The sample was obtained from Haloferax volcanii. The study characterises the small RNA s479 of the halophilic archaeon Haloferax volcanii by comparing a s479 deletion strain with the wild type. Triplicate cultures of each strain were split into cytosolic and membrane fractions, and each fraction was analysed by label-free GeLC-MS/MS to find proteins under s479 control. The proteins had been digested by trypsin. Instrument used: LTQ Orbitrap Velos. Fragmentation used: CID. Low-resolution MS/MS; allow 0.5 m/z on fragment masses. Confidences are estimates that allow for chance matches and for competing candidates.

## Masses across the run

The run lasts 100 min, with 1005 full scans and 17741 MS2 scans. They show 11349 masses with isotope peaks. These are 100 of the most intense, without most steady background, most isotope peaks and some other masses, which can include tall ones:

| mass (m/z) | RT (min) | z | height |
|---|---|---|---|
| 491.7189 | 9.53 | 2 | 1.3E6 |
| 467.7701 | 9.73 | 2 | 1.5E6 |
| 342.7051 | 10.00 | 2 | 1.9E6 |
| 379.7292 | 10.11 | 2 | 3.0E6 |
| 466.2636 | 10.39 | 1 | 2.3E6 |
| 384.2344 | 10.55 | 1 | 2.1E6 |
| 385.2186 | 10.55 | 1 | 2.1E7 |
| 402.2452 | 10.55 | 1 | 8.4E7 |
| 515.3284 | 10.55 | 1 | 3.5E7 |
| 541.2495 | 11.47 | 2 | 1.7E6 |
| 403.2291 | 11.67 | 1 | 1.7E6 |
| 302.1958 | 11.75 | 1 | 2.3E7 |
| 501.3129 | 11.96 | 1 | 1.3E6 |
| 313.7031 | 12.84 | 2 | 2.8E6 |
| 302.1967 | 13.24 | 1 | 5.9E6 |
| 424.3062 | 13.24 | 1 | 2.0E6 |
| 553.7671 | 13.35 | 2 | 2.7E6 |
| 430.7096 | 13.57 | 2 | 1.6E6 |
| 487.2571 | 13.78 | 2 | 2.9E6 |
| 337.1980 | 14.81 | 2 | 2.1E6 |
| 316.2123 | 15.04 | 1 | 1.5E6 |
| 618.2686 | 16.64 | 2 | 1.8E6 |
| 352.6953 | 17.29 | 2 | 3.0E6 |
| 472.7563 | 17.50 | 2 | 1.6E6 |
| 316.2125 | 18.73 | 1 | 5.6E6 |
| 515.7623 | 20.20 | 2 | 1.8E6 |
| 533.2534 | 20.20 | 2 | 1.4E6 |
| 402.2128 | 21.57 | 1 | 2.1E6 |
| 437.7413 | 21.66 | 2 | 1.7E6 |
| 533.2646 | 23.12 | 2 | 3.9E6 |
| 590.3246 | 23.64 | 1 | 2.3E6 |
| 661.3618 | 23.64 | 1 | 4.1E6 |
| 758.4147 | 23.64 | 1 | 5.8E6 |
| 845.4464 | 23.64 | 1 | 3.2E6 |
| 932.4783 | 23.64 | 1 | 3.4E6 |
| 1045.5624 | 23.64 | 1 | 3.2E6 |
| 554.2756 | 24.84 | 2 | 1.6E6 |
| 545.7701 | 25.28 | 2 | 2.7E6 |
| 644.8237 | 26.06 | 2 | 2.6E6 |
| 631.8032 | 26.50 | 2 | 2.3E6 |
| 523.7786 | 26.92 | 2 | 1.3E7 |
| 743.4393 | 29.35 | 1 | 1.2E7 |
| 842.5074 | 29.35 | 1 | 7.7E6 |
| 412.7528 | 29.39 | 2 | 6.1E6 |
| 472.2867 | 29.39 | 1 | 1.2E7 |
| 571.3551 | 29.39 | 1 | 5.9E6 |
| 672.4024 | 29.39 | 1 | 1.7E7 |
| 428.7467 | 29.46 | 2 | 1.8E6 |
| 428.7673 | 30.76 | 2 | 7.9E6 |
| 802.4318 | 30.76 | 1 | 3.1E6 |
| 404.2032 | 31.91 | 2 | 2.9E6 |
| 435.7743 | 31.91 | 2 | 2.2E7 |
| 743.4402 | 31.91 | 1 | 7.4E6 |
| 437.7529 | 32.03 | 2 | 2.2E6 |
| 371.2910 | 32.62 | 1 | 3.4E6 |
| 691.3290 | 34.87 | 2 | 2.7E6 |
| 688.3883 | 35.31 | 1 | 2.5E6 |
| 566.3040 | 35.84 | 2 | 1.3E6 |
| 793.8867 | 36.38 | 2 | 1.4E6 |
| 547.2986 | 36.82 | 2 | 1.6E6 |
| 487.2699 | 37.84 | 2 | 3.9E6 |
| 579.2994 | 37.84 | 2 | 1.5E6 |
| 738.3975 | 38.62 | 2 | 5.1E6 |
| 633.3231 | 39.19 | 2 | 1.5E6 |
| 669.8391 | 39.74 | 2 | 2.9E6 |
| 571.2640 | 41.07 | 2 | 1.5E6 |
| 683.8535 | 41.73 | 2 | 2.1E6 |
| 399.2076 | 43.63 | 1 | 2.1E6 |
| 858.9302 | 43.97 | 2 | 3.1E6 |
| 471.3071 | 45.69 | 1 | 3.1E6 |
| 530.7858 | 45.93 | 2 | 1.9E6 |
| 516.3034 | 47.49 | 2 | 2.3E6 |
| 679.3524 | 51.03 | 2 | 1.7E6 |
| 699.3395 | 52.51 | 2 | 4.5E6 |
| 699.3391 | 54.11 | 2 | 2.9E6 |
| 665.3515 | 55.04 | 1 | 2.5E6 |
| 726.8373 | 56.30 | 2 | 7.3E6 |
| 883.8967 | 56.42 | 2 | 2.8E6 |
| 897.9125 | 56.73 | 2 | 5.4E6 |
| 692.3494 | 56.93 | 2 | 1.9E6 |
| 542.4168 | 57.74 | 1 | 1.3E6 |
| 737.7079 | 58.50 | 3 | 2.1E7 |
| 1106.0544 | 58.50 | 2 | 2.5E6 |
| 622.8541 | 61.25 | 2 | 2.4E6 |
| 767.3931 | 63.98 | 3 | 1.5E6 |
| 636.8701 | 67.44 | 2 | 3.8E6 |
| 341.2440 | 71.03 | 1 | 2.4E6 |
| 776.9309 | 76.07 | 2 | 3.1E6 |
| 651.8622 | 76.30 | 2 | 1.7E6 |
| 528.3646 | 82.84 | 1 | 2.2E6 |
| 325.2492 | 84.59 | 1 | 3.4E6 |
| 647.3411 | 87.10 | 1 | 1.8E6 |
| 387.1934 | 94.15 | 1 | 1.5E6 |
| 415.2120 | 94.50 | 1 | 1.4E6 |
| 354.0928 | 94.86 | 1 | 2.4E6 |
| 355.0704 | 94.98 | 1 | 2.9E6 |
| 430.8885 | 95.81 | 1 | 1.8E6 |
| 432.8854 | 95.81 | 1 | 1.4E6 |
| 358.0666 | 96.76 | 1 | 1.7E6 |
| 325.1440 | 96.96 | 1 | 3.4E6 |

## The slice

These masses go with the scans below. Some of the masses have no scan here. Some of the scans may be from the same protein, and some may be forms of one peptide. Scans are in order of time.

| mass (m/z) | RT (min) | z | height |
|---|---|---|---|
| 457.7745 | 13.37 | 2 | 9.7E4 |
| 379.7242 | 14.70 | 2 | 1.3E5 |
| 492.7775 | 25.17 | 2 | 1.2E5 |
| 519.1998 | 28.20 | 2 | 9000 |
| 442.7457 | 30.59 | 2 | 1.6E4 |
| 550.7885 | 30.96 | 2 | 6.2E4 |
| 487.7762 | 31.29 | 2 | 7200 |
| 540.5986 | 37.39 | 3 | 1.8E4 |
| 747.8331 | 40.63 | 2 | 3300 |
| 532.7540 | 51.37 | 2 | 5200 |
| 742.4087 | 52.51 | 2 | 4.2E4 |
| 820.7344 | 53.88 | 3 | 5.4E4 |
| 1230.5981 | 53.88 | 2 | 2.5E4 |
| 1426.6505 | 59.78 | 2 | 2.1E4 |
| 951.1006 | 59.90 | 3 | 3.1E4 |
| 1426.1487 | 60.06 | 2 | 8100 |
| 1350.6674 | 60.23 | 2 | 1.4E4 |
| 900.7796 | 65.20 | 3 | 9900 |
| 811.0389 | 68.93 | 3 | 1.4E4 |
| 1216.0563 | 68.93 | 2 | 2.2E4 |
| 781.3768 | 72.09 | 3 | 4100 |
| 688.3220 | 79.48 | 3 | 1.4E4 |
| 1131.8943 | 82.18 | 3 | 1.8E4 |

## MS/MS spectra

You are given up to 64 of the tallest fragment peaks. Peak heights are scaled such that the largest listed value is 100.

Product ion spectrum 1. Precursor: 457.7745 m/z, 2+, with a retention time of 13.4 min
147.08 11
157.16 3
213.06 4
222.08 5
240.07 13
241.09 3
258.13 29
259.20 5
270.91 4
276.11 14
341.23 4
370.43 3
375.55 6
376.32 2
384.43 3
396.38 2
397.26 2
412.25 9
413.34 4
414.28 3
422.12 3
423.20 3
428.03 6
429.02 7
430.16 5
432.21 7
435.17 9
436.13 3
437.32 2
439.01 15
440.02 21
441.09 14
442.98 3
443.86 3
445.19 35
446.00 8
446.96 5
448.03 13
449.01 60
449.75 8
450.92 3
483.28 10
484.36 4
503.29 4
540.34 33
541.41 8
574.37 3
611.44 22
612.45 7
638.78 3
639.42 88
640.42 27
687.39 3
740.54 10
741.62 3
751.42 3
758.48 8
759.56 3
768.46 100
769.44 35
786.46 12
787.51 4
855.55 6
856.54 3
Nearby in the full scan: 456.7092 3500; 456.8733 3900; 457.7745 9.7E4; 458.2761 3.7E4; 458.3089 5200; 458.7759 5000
Matched peaks: 147.08: y1 +K, 276.11: y2 +E, 432.21: y4 +GV, 503.29: y5 +A, 574.37: y6 +A, 687.39: y7 +L, 758.48: y8 +A, 341.23: b3 +RAL, 412.25: b4 +A, 483.28: b5 +A, 540.34: b6 +G, 639.42: b7 +V, 768.46: b8 +E, 258.13: y2-H2O, 751.42: b8-NH3, 611.44: a7, 449.01: precursor-H2O 2+, 449.75: precursor-NH3 2+, 484.36: b5 13C, 541.41: b6 13C, 640.42: b7 13C, 759.56: y8 13C, 769.44: b8 13C
First choice: RALAAGVEK, 99%
Protein: Large ribosomal subunit protein uL18 (rpl18, P50563)

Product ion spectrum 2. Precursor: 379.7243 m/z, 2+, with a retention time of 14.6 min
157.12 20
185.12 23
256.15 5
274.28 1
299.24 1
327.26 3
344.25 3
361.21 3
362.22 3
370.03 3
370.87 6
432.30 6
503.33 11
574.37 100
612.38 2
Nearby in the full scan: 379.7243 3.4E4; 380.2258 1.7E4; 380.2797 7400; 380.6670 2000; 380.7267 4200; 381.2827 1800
Compared with scan 1, the neutral mass is about 156.10 Da lighter. Shared peaks include that scan's y4, y5 and y6. Moved by the same mass: that scan's b3 to 185.12 (b2 here), b4 to 256.15 (b3 here), b5 to 327.26 (b4 here), b8 to 612.38 (b7 here).
Matched peaks: 432.30: y4, 503.33: y5 +A, 574.37: y6 +A, 344.25: y7 2+ +L, 185.12: b2 +AL, 256.15: b3 +A, 327.26: b4 +A, 612.38: b7 +GVE, 157.12: a2, 370.87: precursor-H2O 2+
First choice: ALAAGVEK, 99%
Protein: Large ribosomal subunit protein uL18 (rpl18, P50563)

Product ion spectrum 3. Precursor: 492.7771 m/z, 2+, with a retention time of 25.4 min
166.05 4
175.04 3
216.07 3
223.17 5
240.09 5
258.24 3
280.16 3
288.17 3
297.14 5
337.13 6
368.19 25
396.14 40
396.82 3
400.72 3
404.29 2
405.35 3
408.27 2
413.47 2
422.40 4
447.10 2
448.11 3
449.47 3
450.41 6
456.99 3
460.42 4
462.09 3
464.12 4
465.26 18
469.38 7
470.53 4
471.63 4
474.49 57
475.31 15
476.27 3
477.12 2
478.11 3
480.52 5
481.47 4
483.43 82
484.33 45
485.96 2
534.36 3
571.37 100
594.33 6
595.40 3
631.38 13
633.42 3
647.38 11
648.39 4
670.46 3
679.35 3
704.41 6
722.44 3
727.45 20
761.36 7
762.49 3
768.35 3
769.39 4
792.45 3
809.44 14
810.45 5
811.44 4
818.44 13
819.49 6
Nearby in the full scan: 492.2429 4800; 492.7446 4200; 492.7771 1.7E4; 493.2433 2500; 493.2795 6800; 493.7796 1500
Matched peaks: 175.04: y1 +R, 288.17: y2 +I, 571.37: y5 +SPV, 670.46: y6 +V, 727.45: y7 +G, 258.24: b2 +EQ, 240.09: b2-H2O, 297.14: b3-H2O, 396.14: b4-H2O, 679.35: b7-H2O, 792.45: b8-H2O
First choice: EQGVSPVIR, 99%
Protein: Large ribosomal subunit protein uL30 (rpl30, A0A8T5CUY6)

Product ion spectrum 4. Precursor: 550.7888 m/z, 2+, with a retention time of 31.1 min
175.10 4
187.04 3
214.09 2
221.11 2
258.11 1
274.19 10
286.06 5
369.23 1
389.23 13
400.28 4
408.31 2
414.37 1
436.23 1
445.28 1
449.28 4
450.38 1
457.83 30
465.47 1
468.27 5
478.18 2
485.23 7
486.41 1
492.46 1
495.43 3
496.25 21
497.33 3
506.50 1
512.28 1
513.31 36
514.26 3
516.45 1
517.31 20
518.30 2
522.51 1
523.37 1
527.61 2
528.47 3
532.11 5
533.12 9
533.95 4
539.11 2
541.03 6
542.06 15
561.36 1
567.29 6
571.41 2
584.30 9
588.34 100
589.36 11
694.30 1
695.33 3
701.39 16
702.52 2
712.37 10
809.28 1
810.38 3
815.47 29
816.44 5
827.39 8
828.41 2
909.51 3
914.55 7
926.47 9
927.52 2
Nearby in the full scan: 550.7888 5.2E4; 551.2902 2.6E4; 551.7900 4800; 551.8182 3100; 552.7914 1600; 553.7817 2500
Matched peaks: 175.10: y1 +R, 274.19: y2 +V, 389.23: y3 +D, 517.31: y4 +Q, 588.34: y5 +A, 701.39: y6 +I, 815.47: y7 +N, 914.55: y8 +V, 457.83: y8 2+, 187.04: b2 +GE, 286.06: b3 +V, 400.28: b4 +N, 513.31: b5 +I, 584.30: b6 +A, 712.37: b7 +Q, 827.39: b8 +D, 926.47: b9 +V, 496.25: b5-NH3, 567.29: b6-NH3, 695.33: b7-NH3, 810.38: b8-NH3, 909.51: b9-NH3, 485.23: a5, 542.06: precursor-H2O 2+, 497.33: b5-NH3 13C, 514.26: b5 13C, 518.30: y4 13C, 589.36: y5 13C, 702.52: y6 13C, 816.44: y7 13C, 828.41: b8 13C, 927.52: b9 13C
First choice: GEVNIAQDVR, 99%
Protein: Large ribosomal subunit protein uL30 (rpl30, A0A8T5CUY6)

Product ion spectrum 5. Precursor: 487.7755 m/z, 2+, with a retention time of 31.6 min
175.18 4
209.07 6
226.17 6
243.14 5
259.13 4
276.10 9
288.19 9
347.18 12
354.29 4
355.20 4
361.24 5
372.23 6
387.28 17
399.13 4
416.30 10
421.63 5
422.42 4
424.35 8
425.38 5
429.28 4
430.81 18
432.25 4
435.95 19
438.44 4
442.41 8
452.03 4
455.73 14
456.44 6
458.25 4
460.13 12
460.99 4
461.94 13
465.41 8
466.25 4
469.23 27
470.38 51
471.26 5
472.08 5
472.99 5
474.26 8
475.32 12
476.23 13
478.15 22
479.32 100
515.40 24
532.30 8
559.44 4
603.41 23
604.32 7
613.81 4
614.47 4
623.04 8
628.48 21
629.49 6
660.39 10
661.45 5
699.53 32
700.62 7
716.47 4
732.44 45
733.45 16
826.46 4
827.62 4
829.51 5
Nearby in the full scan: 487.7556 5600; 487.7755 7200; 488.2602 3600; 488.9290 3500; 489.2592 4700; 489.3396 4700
Matched peaks: 175.18: y1 +R, 288.19: y2 +L, 416.30: y3 +Q, 515.40: y4 +V, 628.48: y5 +I, 699.53: y6 +A, 276.10: b2 +M(+15.99)Q, 347.18: b3 +A, 460.13: b4 +I, 559.44: b5 +V, 259.13: b2-NH3, 432.25: a4, 460.99: b4 13C, 629.49: y5 13C, 700.62: y6 13C
First choice: M(+15.99)QAIVQLR, 99%
Protein: Large ribosomal subunit protein uL30 (rpl30, A0A8T5CUY6)

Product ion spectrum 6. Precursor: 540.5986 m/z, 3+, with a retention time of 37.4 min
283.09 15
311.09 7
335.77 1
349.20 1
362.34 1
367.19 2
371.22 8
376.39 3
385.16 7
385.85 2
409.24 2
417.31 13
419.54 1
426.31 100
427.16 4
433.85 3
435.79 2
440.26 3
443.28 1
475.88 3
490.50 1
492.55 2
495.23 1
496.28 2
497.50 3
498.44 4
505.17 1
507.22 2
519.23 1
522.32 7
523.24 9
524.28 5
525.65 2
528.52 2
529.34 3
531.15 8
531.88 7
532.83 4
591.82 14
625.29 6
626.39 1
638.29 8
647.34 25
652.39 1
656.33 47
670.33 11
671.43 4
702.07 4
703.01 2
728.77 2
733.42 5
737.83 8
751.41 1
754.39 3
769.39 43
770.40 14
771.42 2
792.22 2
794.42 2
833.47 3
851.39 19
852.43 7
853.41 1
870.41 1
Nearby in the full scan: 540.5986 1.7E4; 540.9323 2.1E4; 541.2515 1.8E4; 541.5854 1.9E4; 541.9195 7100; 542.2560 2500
Matched peaks: 625.29: y5, 754.39: y6 +E, 851.39: y7 +P, 426.31: y7 2+, 475.88: y8 2+ +V, 523.24: b5, 670.33: b6 +F, 769.39: b7 +V, 385.16: b7 2+, 433.85: b8 2+ +P, 498.44: b9 2+ +E, 417.31: y7-H2O 2+, 626.39: y5 13C, 671.43: b6 13C, 770.40: b7 13C, 852.43: y7 13C
First choice: VNHATFVPETDAYR, 99%
Protein: Large ribosomal subunit protein uL30 (rpl30, A0A8T5CUY6)

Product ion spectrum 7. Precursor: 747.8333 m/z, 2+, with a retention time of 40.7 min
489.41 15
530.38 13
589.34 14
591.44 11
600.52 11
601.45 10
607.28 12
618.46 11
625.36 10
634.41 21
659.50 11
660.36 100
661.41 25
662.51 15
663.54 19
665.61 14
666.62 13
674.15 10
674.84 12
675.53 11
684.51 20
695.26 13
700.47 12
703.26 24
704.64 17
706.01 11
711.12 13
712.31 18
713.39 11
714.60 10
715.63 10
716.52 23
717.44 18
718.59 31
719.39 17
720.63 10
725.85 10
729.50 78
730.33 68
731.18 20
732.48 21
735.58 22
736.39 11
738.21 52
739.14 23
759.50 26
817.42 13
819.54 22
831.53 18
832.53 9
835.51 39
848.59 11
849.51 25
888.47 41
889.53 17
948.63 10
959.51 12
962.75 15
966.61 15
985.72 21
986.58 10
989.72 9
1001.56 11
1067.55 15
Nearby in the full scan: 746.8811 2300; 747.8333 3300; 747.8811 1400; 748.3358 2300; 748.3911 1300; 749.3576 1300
Matched peaks: 660.36: y6, 759.50: y7 +V, 888.47: y8 +E, 1001.56: y9 +I, 607.28: b5, 835.51: b7 +EV, 589.34: b5-H2O, 817.42: b7-H2O, 661.41: y6 13C, 889.53: y8 13C
First choice: SYDQIEVPDDGEK, 90%
Protein: Isocitrate dehydrogenase [NADP] (icd, D4GU92)

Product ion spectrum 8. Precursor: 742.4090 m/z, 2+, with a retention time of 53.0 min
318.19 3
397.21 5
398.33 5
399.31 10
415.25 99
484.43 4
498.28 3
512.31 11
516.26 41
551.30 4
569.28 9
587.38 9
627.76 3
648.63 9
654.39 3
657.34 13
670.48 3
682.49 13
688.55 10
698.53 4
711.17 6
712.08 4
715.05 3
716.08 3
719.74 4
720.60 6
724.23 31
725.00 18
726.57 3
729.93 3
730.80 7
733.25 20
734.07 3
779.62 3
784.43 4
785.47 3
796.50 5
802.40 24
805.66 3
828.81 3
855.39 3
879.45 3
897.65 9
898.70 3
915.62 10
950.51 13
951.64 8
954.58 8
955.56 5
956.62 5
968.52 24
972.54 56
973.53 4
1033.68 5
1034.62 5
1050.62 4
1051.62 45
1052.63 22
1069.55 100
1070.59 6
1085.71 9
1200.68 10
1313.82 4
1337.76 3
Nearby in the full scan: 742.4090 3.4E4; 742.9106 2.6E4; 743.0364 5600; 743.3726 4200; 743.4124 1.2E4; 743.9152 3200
Matched peaks: 318.19: y3 +GNK, 415.25: y4 +P, 516.26: y5 +T, 587.38: y6 +A, 688.55: y7 +T, 802.40: y8 +N, 915.62: y9 +L, 972.54: y10 +G, 1085.71: y11 +I, 1200.68: y12 +D, 1313.82: y13 +L, 657.34: y13 2+, 399.31: b4, 512.31: b5 +I, 569.28: b6 +G, 682.49: b7 +L, 796.50: b8 +N, 897.65: b9 +T, 968.52: b10 +A, 1069.55: b11 +T, 1337.76: b14 +PGN, 397.21: y4-H2O, 498.28: y5-H2O, 670.48: y7-H2O, 784.43: y8-H2O, 954.58: y10-H2O, 648.63: y13-H2O 2+, 551.30: b6-H2O, 879.45: b9-H2O, 950.51: b10-H2O, 1051.62: b11-H2O, 484.43: a5, 733.25: precursor-H2O 2+, 898.70: b9 13C, 973.53: y10 13C, 1070.59: b11 13C
First choice: AVLDIGLNTATPGNK, 99%
Protein: Large ribosomal subunit protein uL18 (rpl18, P50563)

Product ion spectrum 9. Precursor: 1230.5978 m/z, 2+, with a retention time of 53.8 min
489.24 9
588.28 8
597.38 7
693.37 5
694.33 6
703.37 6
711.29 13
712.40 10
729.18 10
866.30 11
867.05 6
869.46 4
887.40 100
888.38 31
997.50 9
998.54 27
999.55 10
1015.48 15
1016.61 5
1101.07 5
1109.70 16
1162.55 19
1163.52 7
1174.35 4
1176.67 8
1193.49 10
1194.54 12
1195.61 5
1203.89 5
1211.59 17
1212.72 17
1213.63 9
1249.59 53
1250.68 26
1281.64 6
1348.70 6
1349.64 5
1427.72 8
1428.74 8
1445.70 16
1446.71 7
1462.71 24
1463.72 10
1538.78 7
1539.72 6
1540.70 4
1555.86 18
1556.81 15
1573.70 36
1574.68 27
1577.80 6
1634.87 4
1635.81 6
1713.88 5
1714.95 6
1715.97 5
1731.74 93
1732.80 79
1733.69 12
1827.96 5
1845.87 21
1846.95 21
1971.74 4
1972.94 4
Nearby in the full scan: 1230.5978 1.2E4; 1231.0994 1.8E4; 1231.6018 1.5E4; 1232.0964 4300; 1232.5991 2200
Matched peaks: 489.24: y5, 588.28: y6 +V, 703.37: y7 +D, 887.40: y9 +PS, 1015.48: y10 +Q, 1162.55: y11 +F, 1249.59: y12 +S, 1348.70: y13 +V, 1462.71: y14 +N, 1577.80: y15 +D, 1634.87: y16 +G, 1731.74: y17 +P, 1845.87: y18 +N, 1109.70: y22 2+, 729.18: b7, 998.54: b10 +PGD, 1211.59: b12 +NV, 1445.70: b14 +SF, 1573.70: b15 +Q, 869.46: y9-H2O, 997.50: y10-H2O, 1713.88: y17-H2O, 1827.96: y18-H2O, 597.38: b6-H2O, 711.29: b7-H2O, 1193.49: b12-H2O, 1194.54: b12-NH3, 1281.64: b13-NH3, 1427.72: b14-H2O, 1428.74: b14-NH3, 1555.86: b15-H2O, 866.30: y17 2+ or b9-NH3, 888.38: y9 13C, 999.55: b10 13C, 1016.61: y10 13C, 1163.52: y11 13C, 1195.61: b12-NH3 13C, 1250.68: y12 13C, 1349.64: y13 13C, 1446.71: b14 13C, 1463.72: y14 13C, 1556.81: b15-H2O 13C, 1574.68: b15 13C, 1732.80: y17 13C, 1846.95: y18 13C
First choice: IETGTLNPGDNVSFQPSDVGGEVK, 99%
Protein: Elongation factor 1-alpha (tuf, A0A6C0USX6)

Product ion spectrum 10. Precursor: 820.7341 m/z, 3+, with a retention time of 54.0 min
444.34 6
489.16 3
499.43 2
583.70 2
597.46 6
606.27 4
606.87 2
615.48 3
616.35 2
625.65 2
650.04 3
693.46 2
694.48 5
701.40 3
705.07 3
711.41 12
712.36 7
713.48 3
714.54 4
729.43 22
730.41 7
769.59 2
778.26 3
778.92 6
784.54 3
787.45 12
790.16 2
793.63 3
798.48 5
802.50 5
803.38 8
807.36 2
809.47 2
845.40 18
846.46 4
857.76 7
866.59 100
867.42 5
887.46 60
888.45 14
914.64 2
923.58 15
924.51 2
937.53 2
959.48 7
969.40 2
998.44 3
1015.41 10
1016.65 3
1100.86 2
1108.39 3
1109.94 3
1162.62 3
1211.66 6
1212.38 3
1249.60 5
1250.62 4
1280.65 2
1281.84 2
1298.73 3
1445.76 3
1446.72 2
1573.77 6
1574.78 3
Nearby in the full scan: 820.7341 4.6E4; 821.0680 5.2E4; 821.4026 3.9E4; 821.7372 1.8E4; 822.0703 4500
The same neutral mass as scan 9, in a different charge state and at about the same time. The peaks in common include that scan's b7, b12, b14, b15, y9, y11 and y12.
Matched peaks: 887.46: y9, 1162.62: y11 +FQ, 1249.60: y12 +S, 866.59: y17 2+, 923.58: y18 2+ +N, 615.48: b6, 729.43: b7 +N, 1211.66: b12, 606.27: b12 2+, 1298.73: b13 +S, 1445.76: b14 +F, 1573.77: b15 +Q, 787.45: b15 2+, 711.41: b7-H2O, 1280.65: b13-H2O, 701.40: a7, 798.48: a8, 1015.41: y10 or b20 2+, 730.41: b7 13C, 888.45: y9 13C, 1250.62: y12 13C, 1281.84: b13-H2O 13C, 1446.72: b14 13C, 1574.78: b15 13C
First choice: IETGTLNPGDNVSFQPSDVGGEVK, 90%
Protein: Elongation factor 1-alpha (tuf, A0A6C0USX6)

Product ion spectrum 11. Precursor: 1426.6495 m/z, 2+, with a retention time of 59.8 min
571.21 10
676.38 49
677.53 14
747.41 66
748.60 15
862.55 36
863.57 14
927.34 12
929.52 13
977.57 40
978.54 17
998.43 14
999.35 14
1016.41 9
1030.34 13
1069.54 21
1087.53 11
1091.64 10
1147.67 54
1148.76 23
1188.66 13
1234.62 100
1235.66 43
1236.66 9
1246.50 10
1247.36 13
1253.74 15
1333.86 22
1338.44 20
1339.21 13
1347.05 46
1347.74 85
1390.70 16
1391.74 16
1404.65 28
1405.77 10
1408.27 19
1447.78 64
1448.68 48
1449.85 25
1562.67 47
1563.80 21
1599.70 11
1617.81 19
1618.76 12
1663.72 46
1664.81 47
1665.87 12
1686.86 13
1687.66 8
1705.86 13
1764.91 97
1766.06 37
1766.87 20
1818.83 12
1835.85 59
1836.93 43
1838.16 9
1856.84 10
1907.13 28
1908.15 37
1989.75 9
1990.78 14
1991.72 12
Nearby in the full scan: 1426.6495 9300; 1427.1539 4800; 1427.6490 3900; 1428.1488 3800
Matched peaks: 676.38: y6, 747.41: y7 +A, 862.55: y8 +D, 977.57: y9 +D, 1147.67: y11 +GL, 1234.62: y12 +S, 1333.86: y13 +V, 1390.70: y14 +G, 1447.78: y15 +G, 1562.67: y16 +D, 1663.72: y17 +T, 1764.91: y18 +T, 1835.85: y19 +A, 1907.13: y20 +A, 1347.05: y28 2+, 1016.41: b11, 1087.53: b12 +A, 1188.66: b13 +T, 1404.65: b15 +TD, 1617.81: b18 +GGV, 1989.75: b22, 1818.83: y19-NH3, 927.34: b10-H2O, 998.43: b11-H2O, 1069.54: b12-H2O, 1599.70: b18-H2O, 1686.86: b19-H2O, 1856.84: b21-H2O, 677.53: y6 13C, 748.60: y7 13C, 863.57: y8 13C, 978.54: y9 13C, 1148.76: y11 13C, 1235.66: y12 13C, 1391.74: y14 13C, 1405.77: b15 13C, 1448.68: y15 13C, 1563.80: y16 13C, 1618.76: b18 13C, 1664.81: y17 13C, 1766.06: y18 13C, 1836.93: y19 13C, 1908.15: y20 13C
First choice: SAPDASAESEAATTDGGVSGLDDAPTVFGR with an M+1 precursor, 99%
Protein: TMEM165/GDT1 family protein (JK351_13875, A0A8T5CFN4)

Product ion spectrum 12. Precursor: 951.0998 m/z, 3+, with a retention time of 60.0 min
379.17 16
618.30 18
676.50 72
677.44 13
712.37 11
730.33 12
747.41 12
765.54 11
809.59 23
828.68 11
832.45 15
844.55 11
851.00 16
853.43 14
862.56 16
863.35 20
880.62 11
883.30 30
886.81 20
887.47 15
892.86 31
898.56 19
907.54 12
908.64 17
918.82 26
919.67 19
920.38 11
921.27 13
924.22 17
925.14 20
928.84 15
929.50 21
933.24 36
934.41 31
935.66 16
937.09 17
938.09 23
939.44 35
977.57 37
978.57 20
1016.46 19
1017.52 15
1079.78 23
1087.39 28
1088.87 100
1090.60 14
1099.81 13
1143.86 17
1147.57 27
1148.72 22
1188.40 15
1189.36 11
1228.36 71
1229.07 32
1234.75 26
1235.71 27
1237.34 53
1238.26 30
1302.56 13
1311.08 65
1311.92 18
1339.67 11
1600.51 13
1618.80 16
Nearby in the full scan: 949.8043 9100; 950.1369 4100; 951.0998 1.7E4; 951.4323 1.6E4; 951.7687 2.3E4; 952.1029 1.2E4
Matched peaks: 379.17: y3 +FGR, 676.50: y6 +PTV, 747.41: y7 +A, 862.56: y8 +D, 977.57: y9 +D, 1090.60: y10 +L, 1147.57: y11 +G, 1234.75: y12 +S, 832.45: y17 2+, 883.30: y18 2+ +T, 918.82: y19 2+ +A, 1016.46: b11, 1087.39: b12 +A, 809.59: b18 2+, 938.09: b21 2+ +SGL, 1088.87: b24 2+ +DDA, 1237.34: b27 2+ +PTV, 1311.08: b28 2+ +F, 1079.78: b24-H2O 2+, 1228.36: b27-H2O 2+, 677.44: y6 13C, 978.57: y9 13C, 1017.52: b11 13C, 1148.72: y11 13C
First choice: SAPDASAESEAATTDGGVSGLDDAPTVFGR, 90%
Protein: TMEM165/GDT1 family protein (JK351_13875, A0A8T5CFN4)

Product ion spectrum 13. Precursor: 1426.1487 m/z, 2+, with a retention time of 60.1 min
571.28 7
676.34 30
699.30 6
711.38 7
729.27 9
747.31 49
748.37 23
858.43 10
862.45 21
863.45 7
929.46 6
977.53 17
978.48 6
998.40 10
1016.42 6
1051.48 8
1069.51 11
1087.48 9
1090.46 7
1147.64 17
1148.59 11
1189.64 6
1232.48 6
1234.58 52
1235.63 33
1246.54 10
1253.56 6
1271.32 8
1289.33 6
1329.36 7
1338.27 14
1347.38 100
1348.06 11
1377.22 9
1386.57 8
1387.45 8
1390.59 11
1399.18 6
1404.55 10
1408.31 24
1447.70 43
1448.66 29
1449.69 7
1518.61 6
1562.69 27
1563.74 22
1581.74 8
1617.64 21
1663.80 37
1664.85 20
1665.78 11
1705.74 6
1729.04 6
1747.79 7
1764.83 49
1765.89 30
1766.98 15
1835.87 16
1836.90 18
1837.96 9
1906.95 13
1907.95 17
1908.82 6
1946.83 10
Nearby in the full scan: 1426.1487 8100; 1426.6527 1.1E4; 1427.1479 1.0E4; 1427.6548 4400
Same neutral mass as scan 12, in a different charge state and at about the same time. The peaks in common include that scan's b12, y6, y7, y8, y9, y10, y11 and y12.
Matched peaks: 676.34: y6, 747.31: y7 +A, 862.45: y8 +D, 977.53: y9 +D, 1090.46: y10 +L, 1147.64: y11 +G, 1234.58: y12 +S, 1390.59: y14 +GV, 1447.70: y15 +G, 1562.69: y16 +D, 1663.80: y17 +T, 1764.83: y18 +T, 1835.87: y19 +A, 1906.95: y20 +A, 1347.38: y28 2+, 729.27: b8, 1016.42: b11 +SEA, 1087.48: b12 +A, 1404.55: b15 +TTD, 1518.61: b17 +GG, 1617.64: b18 +V, 1747.79: y18-NH3, 1338.27: y28-H2O 2+, 711.38: b8-H2O, 998.40: b11-H2O, 1069.51: b12-H2O, 1386.57: b15-H2O, 748.37: y7 13C, 863.45: y8 13C, 978.48: y9 13C, 1148.59: y11 13C, 1235.63: y12 13C, 1387.45: b15-H2O 13C, 1448.66: y15 13C, 1563.74: y16 13C, 1664.85: y17 13C, 1765.89: y18 13C, 1836.90: y19 13C, 1907.95: y20 13C
First choice: SAPDASAESEAATTDGGVSGLDDAPTVFGR, 99%
Protein: TMEM165/GDT1 family protein (JK351_13875, A0A8T5CFN4)

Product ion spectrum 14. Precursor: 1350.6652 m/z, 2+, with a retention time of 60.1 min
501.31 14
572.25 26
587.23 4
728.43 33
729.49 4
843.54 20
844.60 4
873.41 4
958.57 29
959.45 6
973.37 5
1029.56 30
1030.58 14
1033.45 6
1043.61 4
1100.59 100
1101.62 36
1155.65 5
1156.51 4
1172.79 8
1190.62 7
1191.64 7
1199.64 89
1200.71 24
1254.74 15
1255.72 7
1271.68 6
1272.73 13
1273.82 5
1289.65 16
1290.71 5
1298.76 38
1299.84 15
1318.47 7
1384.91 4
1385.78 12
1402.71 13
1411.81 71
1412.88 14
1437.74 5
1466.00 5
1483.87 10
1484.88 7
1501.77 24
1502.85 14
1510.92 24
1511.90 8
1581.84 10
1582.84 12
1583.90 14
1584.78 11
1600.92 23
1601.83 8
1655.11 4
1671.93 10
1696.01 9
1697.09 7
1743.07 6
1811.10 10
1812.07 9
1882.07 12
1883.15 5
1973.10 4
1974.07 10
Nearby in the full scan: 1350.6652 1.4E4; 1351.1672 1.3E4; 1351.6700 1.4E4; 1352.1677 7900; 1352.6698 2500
Matched peaks: 501.31: y4, 572.25: y5 +A, 728.43: y7 +GV, 843.54: y8 +D, 958.57: y9 +D, 1029.56: y10 +A, 1100.59: y11 +A, 1199.64: y12 +V, 1298.76: y13 +V, 1411.81: y14 +L, 1510.92: y15 +V, 1581.84: y16 +A, 1696.01: y17 +N, 1811.10: y18 +D, 1882.07: y19 +A, 1190.62: b12, 1289.65: b13 +V, 1402.71: b14 +L, 1501.77: b15 +V, 1600.92: b16 +V, 1671.93: b17 +A, 1743.07: b18 +A, 1973.10: b20 +DD, 587.23: b6-NH3, 873.41: b9-NH3, 1271.68: b13-H2O, 1385.78: b14-NH3, 1483.87: b15-H2O, 1582.84: b16-H2O, 1583.90: b16-NH3, 729.49: y7 13C, 844.60: y8 13C, 959.45: y9 13C, 1030.58: y10 13C, 1101.62: y11 13C, 1200.71: y12 13C, 1290.71: b13 13C, 1299.84: y13 13C, 1412.88: y14 13C, 1502.85: b15 13C, 1511.90: y15 13C, 1584.78: b16-NH3 13C, 1601.83: b16 13C, 1697.09: y17 13C, 1812.07: y18 13C, 1883.15: y19 13C
First choice: NM(+15.99)ITGASQADNAVLVVAADDGVAPQTR, 99%
Protein: Elongation factor 1-alpha (tuf, A0A6C0USX6)

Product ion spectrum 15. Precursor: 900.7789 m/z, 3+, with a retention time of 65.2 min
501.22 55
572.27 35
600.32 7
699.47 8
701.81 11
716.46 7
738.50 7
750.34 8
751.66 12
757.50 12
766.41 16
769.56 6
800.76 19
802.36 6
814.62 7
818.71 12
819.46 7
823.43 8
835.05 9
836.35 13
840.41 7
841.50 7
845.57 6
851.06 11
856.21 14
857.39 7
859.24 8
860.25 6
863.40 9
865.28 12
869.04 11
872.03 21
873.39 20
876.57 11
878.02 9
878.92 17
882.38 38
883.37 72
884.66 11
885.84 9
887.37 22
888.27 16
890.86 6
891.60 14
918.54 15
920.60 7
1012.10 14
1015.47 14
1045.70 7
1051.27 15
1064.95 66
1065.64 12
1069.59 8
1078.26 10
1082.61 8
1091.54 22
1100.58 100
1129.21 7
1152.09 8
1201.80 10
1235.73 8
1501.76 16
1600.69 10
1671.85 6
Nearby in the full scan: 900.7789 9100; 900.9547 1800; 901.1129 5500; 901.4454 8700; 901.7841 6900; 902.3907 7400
The same neutral mass as scan 14, at another charge, but 5 min later. Shared peaks include that scan's b15, b16, b17, y4 and y5.
Matched peaks: 501.22: y4, 572.27: y5 +A, 600.32: y12 2+, 819.46: b8, 701.81: b14 2+, 1501.76: b15 +V, 751.66: b15 2+, 1600.69: b16 +V, 800.76: b16 2+, 1671.85: b17 +A, 836.35: b17 2+, 872.03: b18 2+ +A, 1015.47: b21 2+ +DDG, 1064.95: b22 2+ +V, 1082.61: y11-H2O, 802.36: b8-NH3, 873.39: b9-NH3, 920.60: b19-H2O 2+, 1091.54: b23-H2O 2+ or a11, 1100.58: y11 or b23 2+
First choice: NM(+15.99)ITGASQADNAVLVVAADDGVAPQTR, 90%
Protein: Elongation factor 1-alpha (tuf, A0A6C0USX6)

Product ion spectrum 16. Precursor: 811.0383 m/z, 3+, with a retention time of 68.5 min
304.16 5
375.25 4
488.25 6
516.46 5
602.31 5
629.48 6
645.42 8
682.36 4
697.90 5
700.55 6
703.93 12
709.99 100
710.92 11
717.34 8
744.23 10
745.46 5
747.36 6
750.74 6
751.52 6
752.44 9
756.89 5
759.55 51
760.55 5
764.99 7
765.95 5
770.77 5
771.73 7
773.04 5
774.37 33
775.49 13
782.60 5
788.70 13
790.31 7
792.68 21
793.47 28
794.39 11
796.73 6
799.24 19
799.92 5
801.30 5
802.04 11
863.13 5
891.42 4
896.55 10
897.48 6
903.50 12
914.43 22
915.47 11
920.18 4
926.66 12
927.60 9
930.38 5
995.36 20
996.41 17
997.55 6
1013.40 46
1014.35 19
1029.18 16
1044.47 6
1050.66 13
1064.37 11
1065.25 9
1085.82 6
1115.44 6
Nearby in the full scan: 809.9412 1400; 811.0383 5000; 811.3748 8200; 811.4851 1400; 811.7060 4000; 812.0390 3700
Matched peaks: 304.16: y2 +ER, 375.25: y3 +A, 488.25: y4 +I, 602.31: y5 +N, 717.34: y6 +D, 774.37: y7 +G, 903.50: y8 +E, 1050.66: y9 +F, 709.99: y13 2+, 759.55: y14 2+ +V, 891.42: y16 2+ +TY, 1085.82: y20 2+, 914.43: b8, 1013.40: b9 +V, 764.99: b14 2+, 1029.18: b19 2+, 1064.37: b20 2+ +A, 896.55: b8-H2O, 995.36: b9-H2O, 775.49: y7 13C, 1014.35: b9 13C
First choice: FNSDDATYVPISAFEGDNIAER, 99%
Protein: Elongation factor 1-alpha (tuf, A0A6C0USX6)

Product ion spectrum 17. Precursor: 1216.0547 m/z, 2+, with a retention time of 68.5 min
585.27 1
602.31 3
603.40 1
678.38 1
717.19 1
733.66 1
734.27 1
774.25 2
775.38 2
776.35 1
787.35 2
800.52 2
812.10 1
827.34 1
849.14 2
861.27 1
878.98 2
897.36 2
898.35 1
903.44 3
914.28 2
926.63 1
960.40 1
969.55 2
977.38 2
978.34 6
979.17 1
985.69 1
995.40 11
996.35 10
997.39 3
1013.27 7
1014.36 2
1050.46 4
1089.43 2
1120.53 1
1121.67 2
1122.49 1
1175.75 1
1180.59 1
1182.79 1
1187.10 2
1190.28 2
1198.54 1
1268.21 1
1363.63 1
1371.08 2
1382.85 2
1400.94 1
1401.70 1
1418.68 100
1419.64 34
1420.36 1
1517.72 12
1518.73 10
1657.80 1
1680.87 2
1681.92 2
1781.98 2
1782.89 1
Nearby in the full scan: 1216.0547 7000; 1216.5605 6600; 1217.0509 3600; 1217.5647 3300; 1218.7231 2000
The same neutral mass as scan 16, at another charge and at about the same time. Recurring here: that scan's b9, y5, y8 and y9.
Matched peaks: 602.31: y5, 903.44: y8 +EGD, 1050.46: y9 +F, 1121.67: y10 +A, 1418.68: y13 +PIS, 1517.72: y14 +V, 1680.87: y15 +Y, 1781.98: y16 +T, 1013.27: b9, 897.36: b8-NH3, 995.40: b9-H2O, 603.40: y5 13C, 898.35: b8-NH3 13C, 1014.36: b9 13C, 1122.49: y10 13C, 1419.64: y13 13C, 1518.73: y14 13C, 1681.92: y15 13C, 1782.89: y16 13C
First choice: FNSDDATYVPISAFEGDNIAER, 99%
Protein: Elongation factor 1-alpha (tuf, A0A6C0USX6)

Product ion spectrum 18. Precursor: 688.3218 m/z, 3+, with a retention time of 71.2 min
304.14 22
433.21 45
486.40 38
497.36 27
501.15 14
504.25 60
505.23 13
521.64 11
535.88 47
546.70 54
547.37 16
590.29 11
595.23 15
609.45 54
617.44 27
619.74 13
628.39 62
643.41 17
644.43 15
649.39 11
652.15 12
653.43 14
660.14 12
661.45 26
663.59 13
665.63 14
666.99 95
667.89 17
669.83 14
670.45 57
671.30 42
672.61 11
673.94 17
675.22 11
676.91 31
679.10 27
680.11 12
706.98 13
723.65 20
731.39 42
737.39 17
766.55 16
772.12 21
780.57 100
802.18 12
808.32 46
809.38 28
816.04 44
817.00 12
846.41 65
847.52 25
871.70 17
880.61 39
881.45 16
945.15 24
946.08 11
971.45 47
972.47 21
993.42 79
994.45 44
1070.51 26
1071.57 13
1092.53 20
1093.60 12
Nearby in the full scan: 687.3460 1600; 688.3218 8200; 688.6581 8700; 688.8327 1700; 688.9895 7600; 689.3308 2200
Matched peaks: 304.14: y2 +ER, 433.21: y3 +E, 504.25: y4 +A, 617.44: y5 +L, 731.39: y6 +N, 846.41: y7 +D, 609.45: b11 2+, 666.99: b12 2+ +D, 780.57: b14 2+ +NL, 816.04: b15 2+ +A, 880.61: b16 2+ +E, 945.15: b17 2+ +E, 505.23: y4 13C, 847.52: y7 13C
First choice: GKSGFEFAYVMDNLAEER, 90%
Protein: a variant or close relative of Elongation factor 1-alpha (tuf, A0A6C0USX6)

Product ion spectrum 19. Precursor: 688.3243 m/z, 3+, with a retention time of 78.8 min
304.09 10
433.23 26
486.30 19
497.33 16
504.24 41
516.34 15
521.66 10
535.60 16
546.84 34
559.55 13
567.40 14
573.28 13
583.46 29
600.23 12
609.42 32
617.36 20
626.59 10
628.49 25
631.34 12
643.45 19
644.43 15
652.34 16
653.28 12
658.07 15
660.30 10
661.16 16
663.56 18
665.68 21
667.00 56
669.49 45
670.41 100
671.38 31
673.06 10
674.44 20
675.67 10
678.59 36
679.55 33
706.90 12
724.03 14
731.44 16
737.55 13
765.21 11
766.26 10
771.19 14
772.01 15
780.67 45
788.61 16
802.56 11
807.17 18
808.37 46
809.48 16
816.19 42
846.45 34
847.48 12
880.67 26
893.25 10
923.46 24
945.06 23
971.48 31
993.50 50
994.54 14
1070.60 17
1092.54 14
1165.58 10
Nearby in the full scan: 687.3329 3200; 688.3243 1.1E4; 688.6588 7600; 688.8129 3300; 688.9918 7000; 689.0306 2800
Matched peaks: 304.09: y2 +ER, 433.23: y3 +E, 504.24: y4 +A, 617.36: y5 +L, 731.44: y6 +N, 846.45: y7 +D, 993.50: y8 +M(+15.99), 497.33: y8 2+, 1092.54: y9 +V, 546.84: y9 2+, 628.49: y10 2+ +Y, 737.55: y12 2+ +FA, 669.49: y17 3+, 808.37: b8, 971.48: b9 +Y, 1070.60: b10 +V, 609.42: b11 2+ +M(+15.99), 667.00: b12 2+ +D, 724.03: b13 2+ +N, 780.67: b14 2+ +L, 816.19: b15 2+ +A, 880.67: b16 2+ +E, 945.06: b17 2+ +E, 573.28: b6-NH3, 486.30: b9 2+ or y4-H2O, 809.48: b8 13C, 847.48: y7 13C, 994.54: y8 13C
First choice: GK(+14.02)GGFEFAYVM(+15.99)DNLAEER, 45%; GKGGFE(+14.02)FAYVM(+15.99)DNLAEER, 40%
The doubt is over which residue is modified.
Protein: Elongation factor 1-alpha (tuf, A0A6C0USX6)

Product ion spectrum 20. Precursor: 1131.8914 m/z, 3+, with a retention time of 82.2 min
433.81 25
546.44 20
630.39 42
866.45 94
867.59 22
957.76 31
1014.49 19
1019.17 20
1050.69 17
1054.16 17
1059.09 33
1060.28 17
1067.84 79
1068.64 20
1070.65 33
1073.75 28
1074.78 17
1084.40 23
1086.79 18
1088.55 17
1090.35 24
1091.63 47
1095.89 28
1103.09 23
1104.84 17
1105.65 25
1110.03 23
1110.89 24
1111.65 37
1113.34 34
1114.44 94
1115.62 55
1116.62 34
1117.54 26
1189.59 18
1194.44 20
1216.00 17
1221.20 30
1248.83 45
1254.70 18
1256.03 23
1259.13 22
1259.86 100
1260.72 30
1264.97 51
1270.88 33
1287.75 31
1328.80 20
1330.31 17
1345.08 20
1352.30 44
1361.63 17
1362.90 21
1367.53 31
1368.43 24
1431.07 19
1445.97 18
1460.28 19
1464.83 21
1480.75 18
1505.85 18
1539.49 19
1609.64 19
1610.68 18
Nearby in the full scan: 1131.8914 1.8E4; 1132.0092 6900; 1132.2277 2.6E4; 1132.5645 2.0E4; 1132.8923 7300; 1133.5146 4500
Matched peaks: 866.45: y8, 433.81: y8 2+, 1091.63: y10 +PQ, 546.44: y10 2+, 1259.86: y12 +PA, 630.39: y12 2+, 957.76: y18 2+, 1014.49: y19 2+ +L, 1070.65: y20 2+ +L, 1270.88: y24 2+, 1352.30: y25 2+ +Y, 1539.49: y28 2+ +TSW, 1367.53: b12, 1480.75: b13 +L, 1609.64: b14 +E, 1067.84: b19 2+, 1264.97: b23 2+, 1361.63: b25 2+ +PP, 1059.09: b19-H2O 2+, 867.59: y8 13C, 1260.72: y12 13C, 1368.43: b12 13C, 1610.68: b14 13C
First choice: SDNTSWYDGDILLEALNNLPAPQPPTDAPLR, 90%
Protein: Elongation factor 1-alpha (tuf, A0A6C0USX6)

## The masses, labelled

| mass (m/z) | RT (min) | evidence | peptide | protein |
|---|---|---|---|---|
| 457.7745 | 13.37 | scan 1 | RALAAGVEK | rpl18 |
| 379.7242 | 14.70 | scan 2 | ALAAGVEK | rpl18 |
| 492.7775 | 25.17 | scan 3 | EQGVSPVIR | rpl30 |
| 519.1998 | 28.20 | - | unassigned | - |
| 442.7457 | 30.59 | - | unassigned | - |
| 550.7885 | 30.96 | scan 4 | GEVNIAQDVR | rpl30 |
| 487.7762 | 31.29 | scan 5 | M(+15.99)QAIVQLR | rpl30 |
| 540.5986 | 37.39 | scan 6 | VNHATFVPETDAYR | rpl30 |
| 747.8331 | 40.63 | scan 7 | SYDQIEVPDDGEK | icd |
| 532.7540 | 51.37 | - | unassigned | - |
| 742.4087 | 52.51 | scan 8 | AVLDIGLNTATPGNK | rpl18 |
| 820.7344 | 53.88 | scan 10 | IETGTLNPGDNVSFQPSDVGGEVK | tuf |
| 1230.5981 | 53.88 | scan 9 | IETGTLNPGDNVSFQPSDVGGEVK | tuf |
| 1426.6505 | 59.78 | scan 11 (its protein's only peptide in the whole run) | SAPDASAESEAATTDGGVSGLDDAPTVFGR with an M+1 precursor | TMEM165/GDT1 family protein (A0A8T5CFN4) (rests on one peptide) |
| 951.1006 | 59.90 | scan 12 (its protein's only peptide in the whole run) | SAPDASAESEAATTDGGVSGLDDAPTVFGR | TMEM165/GDT1 family protein (A0A8T5CFN4) (rests on one peptide) |
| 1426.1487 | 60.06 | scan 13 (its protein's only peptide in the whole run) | SAPDASAESEAATTDGGVSGLDDAPTVFGR | TMEM165/GDT1 family protein (A0A8T5CFN4) (rests on one peptide) |
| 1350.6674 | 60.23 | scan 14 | NM(+15.99)ITGASQADNAVLVVAADDGVAPQTR | tuf |
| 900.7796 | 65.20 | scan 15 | NM(+15.99)ITGASQADNAVLVVAADDGVAPQTR | tuf |
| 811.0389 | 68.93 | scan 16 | FNSDDATYVPISAFEGDNIAER | tuf |
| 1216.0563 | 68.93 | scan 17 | FNSDDATYVPISAFEGDNIAER | tuf |
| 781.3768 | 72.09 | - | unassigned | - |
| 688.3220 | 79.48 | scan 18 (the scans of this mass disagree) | GKSGFEFAYVMDNLAEER | a variant or close relative of tuf |
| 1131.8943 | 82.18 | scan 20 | SDNTSWYDGDILLEALNNLPAPQPPTDAPLR | tuf |

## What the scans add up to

- Scans 1, 2 and 8: 3 peptides of Large ribosomal subunit protein uL18 (rpl18, P50563). These scans cover residues 92-115 of its 184 residues.
- Scans 3, 4, 5 and 6: 4 peptides of Large ribosomal subunit protein uL30 (rpl30, A0A8T5CUY6). These scans cover residues 1-18, 29-42 and 109-117 of its 154 residues.
- Scans 9, 10, 14, 15, 16, 17, 18, 19 and 20: 6 peptides of Elongation factor 1-alpha (tuf, A0A6C0USX6) or of its close relatives.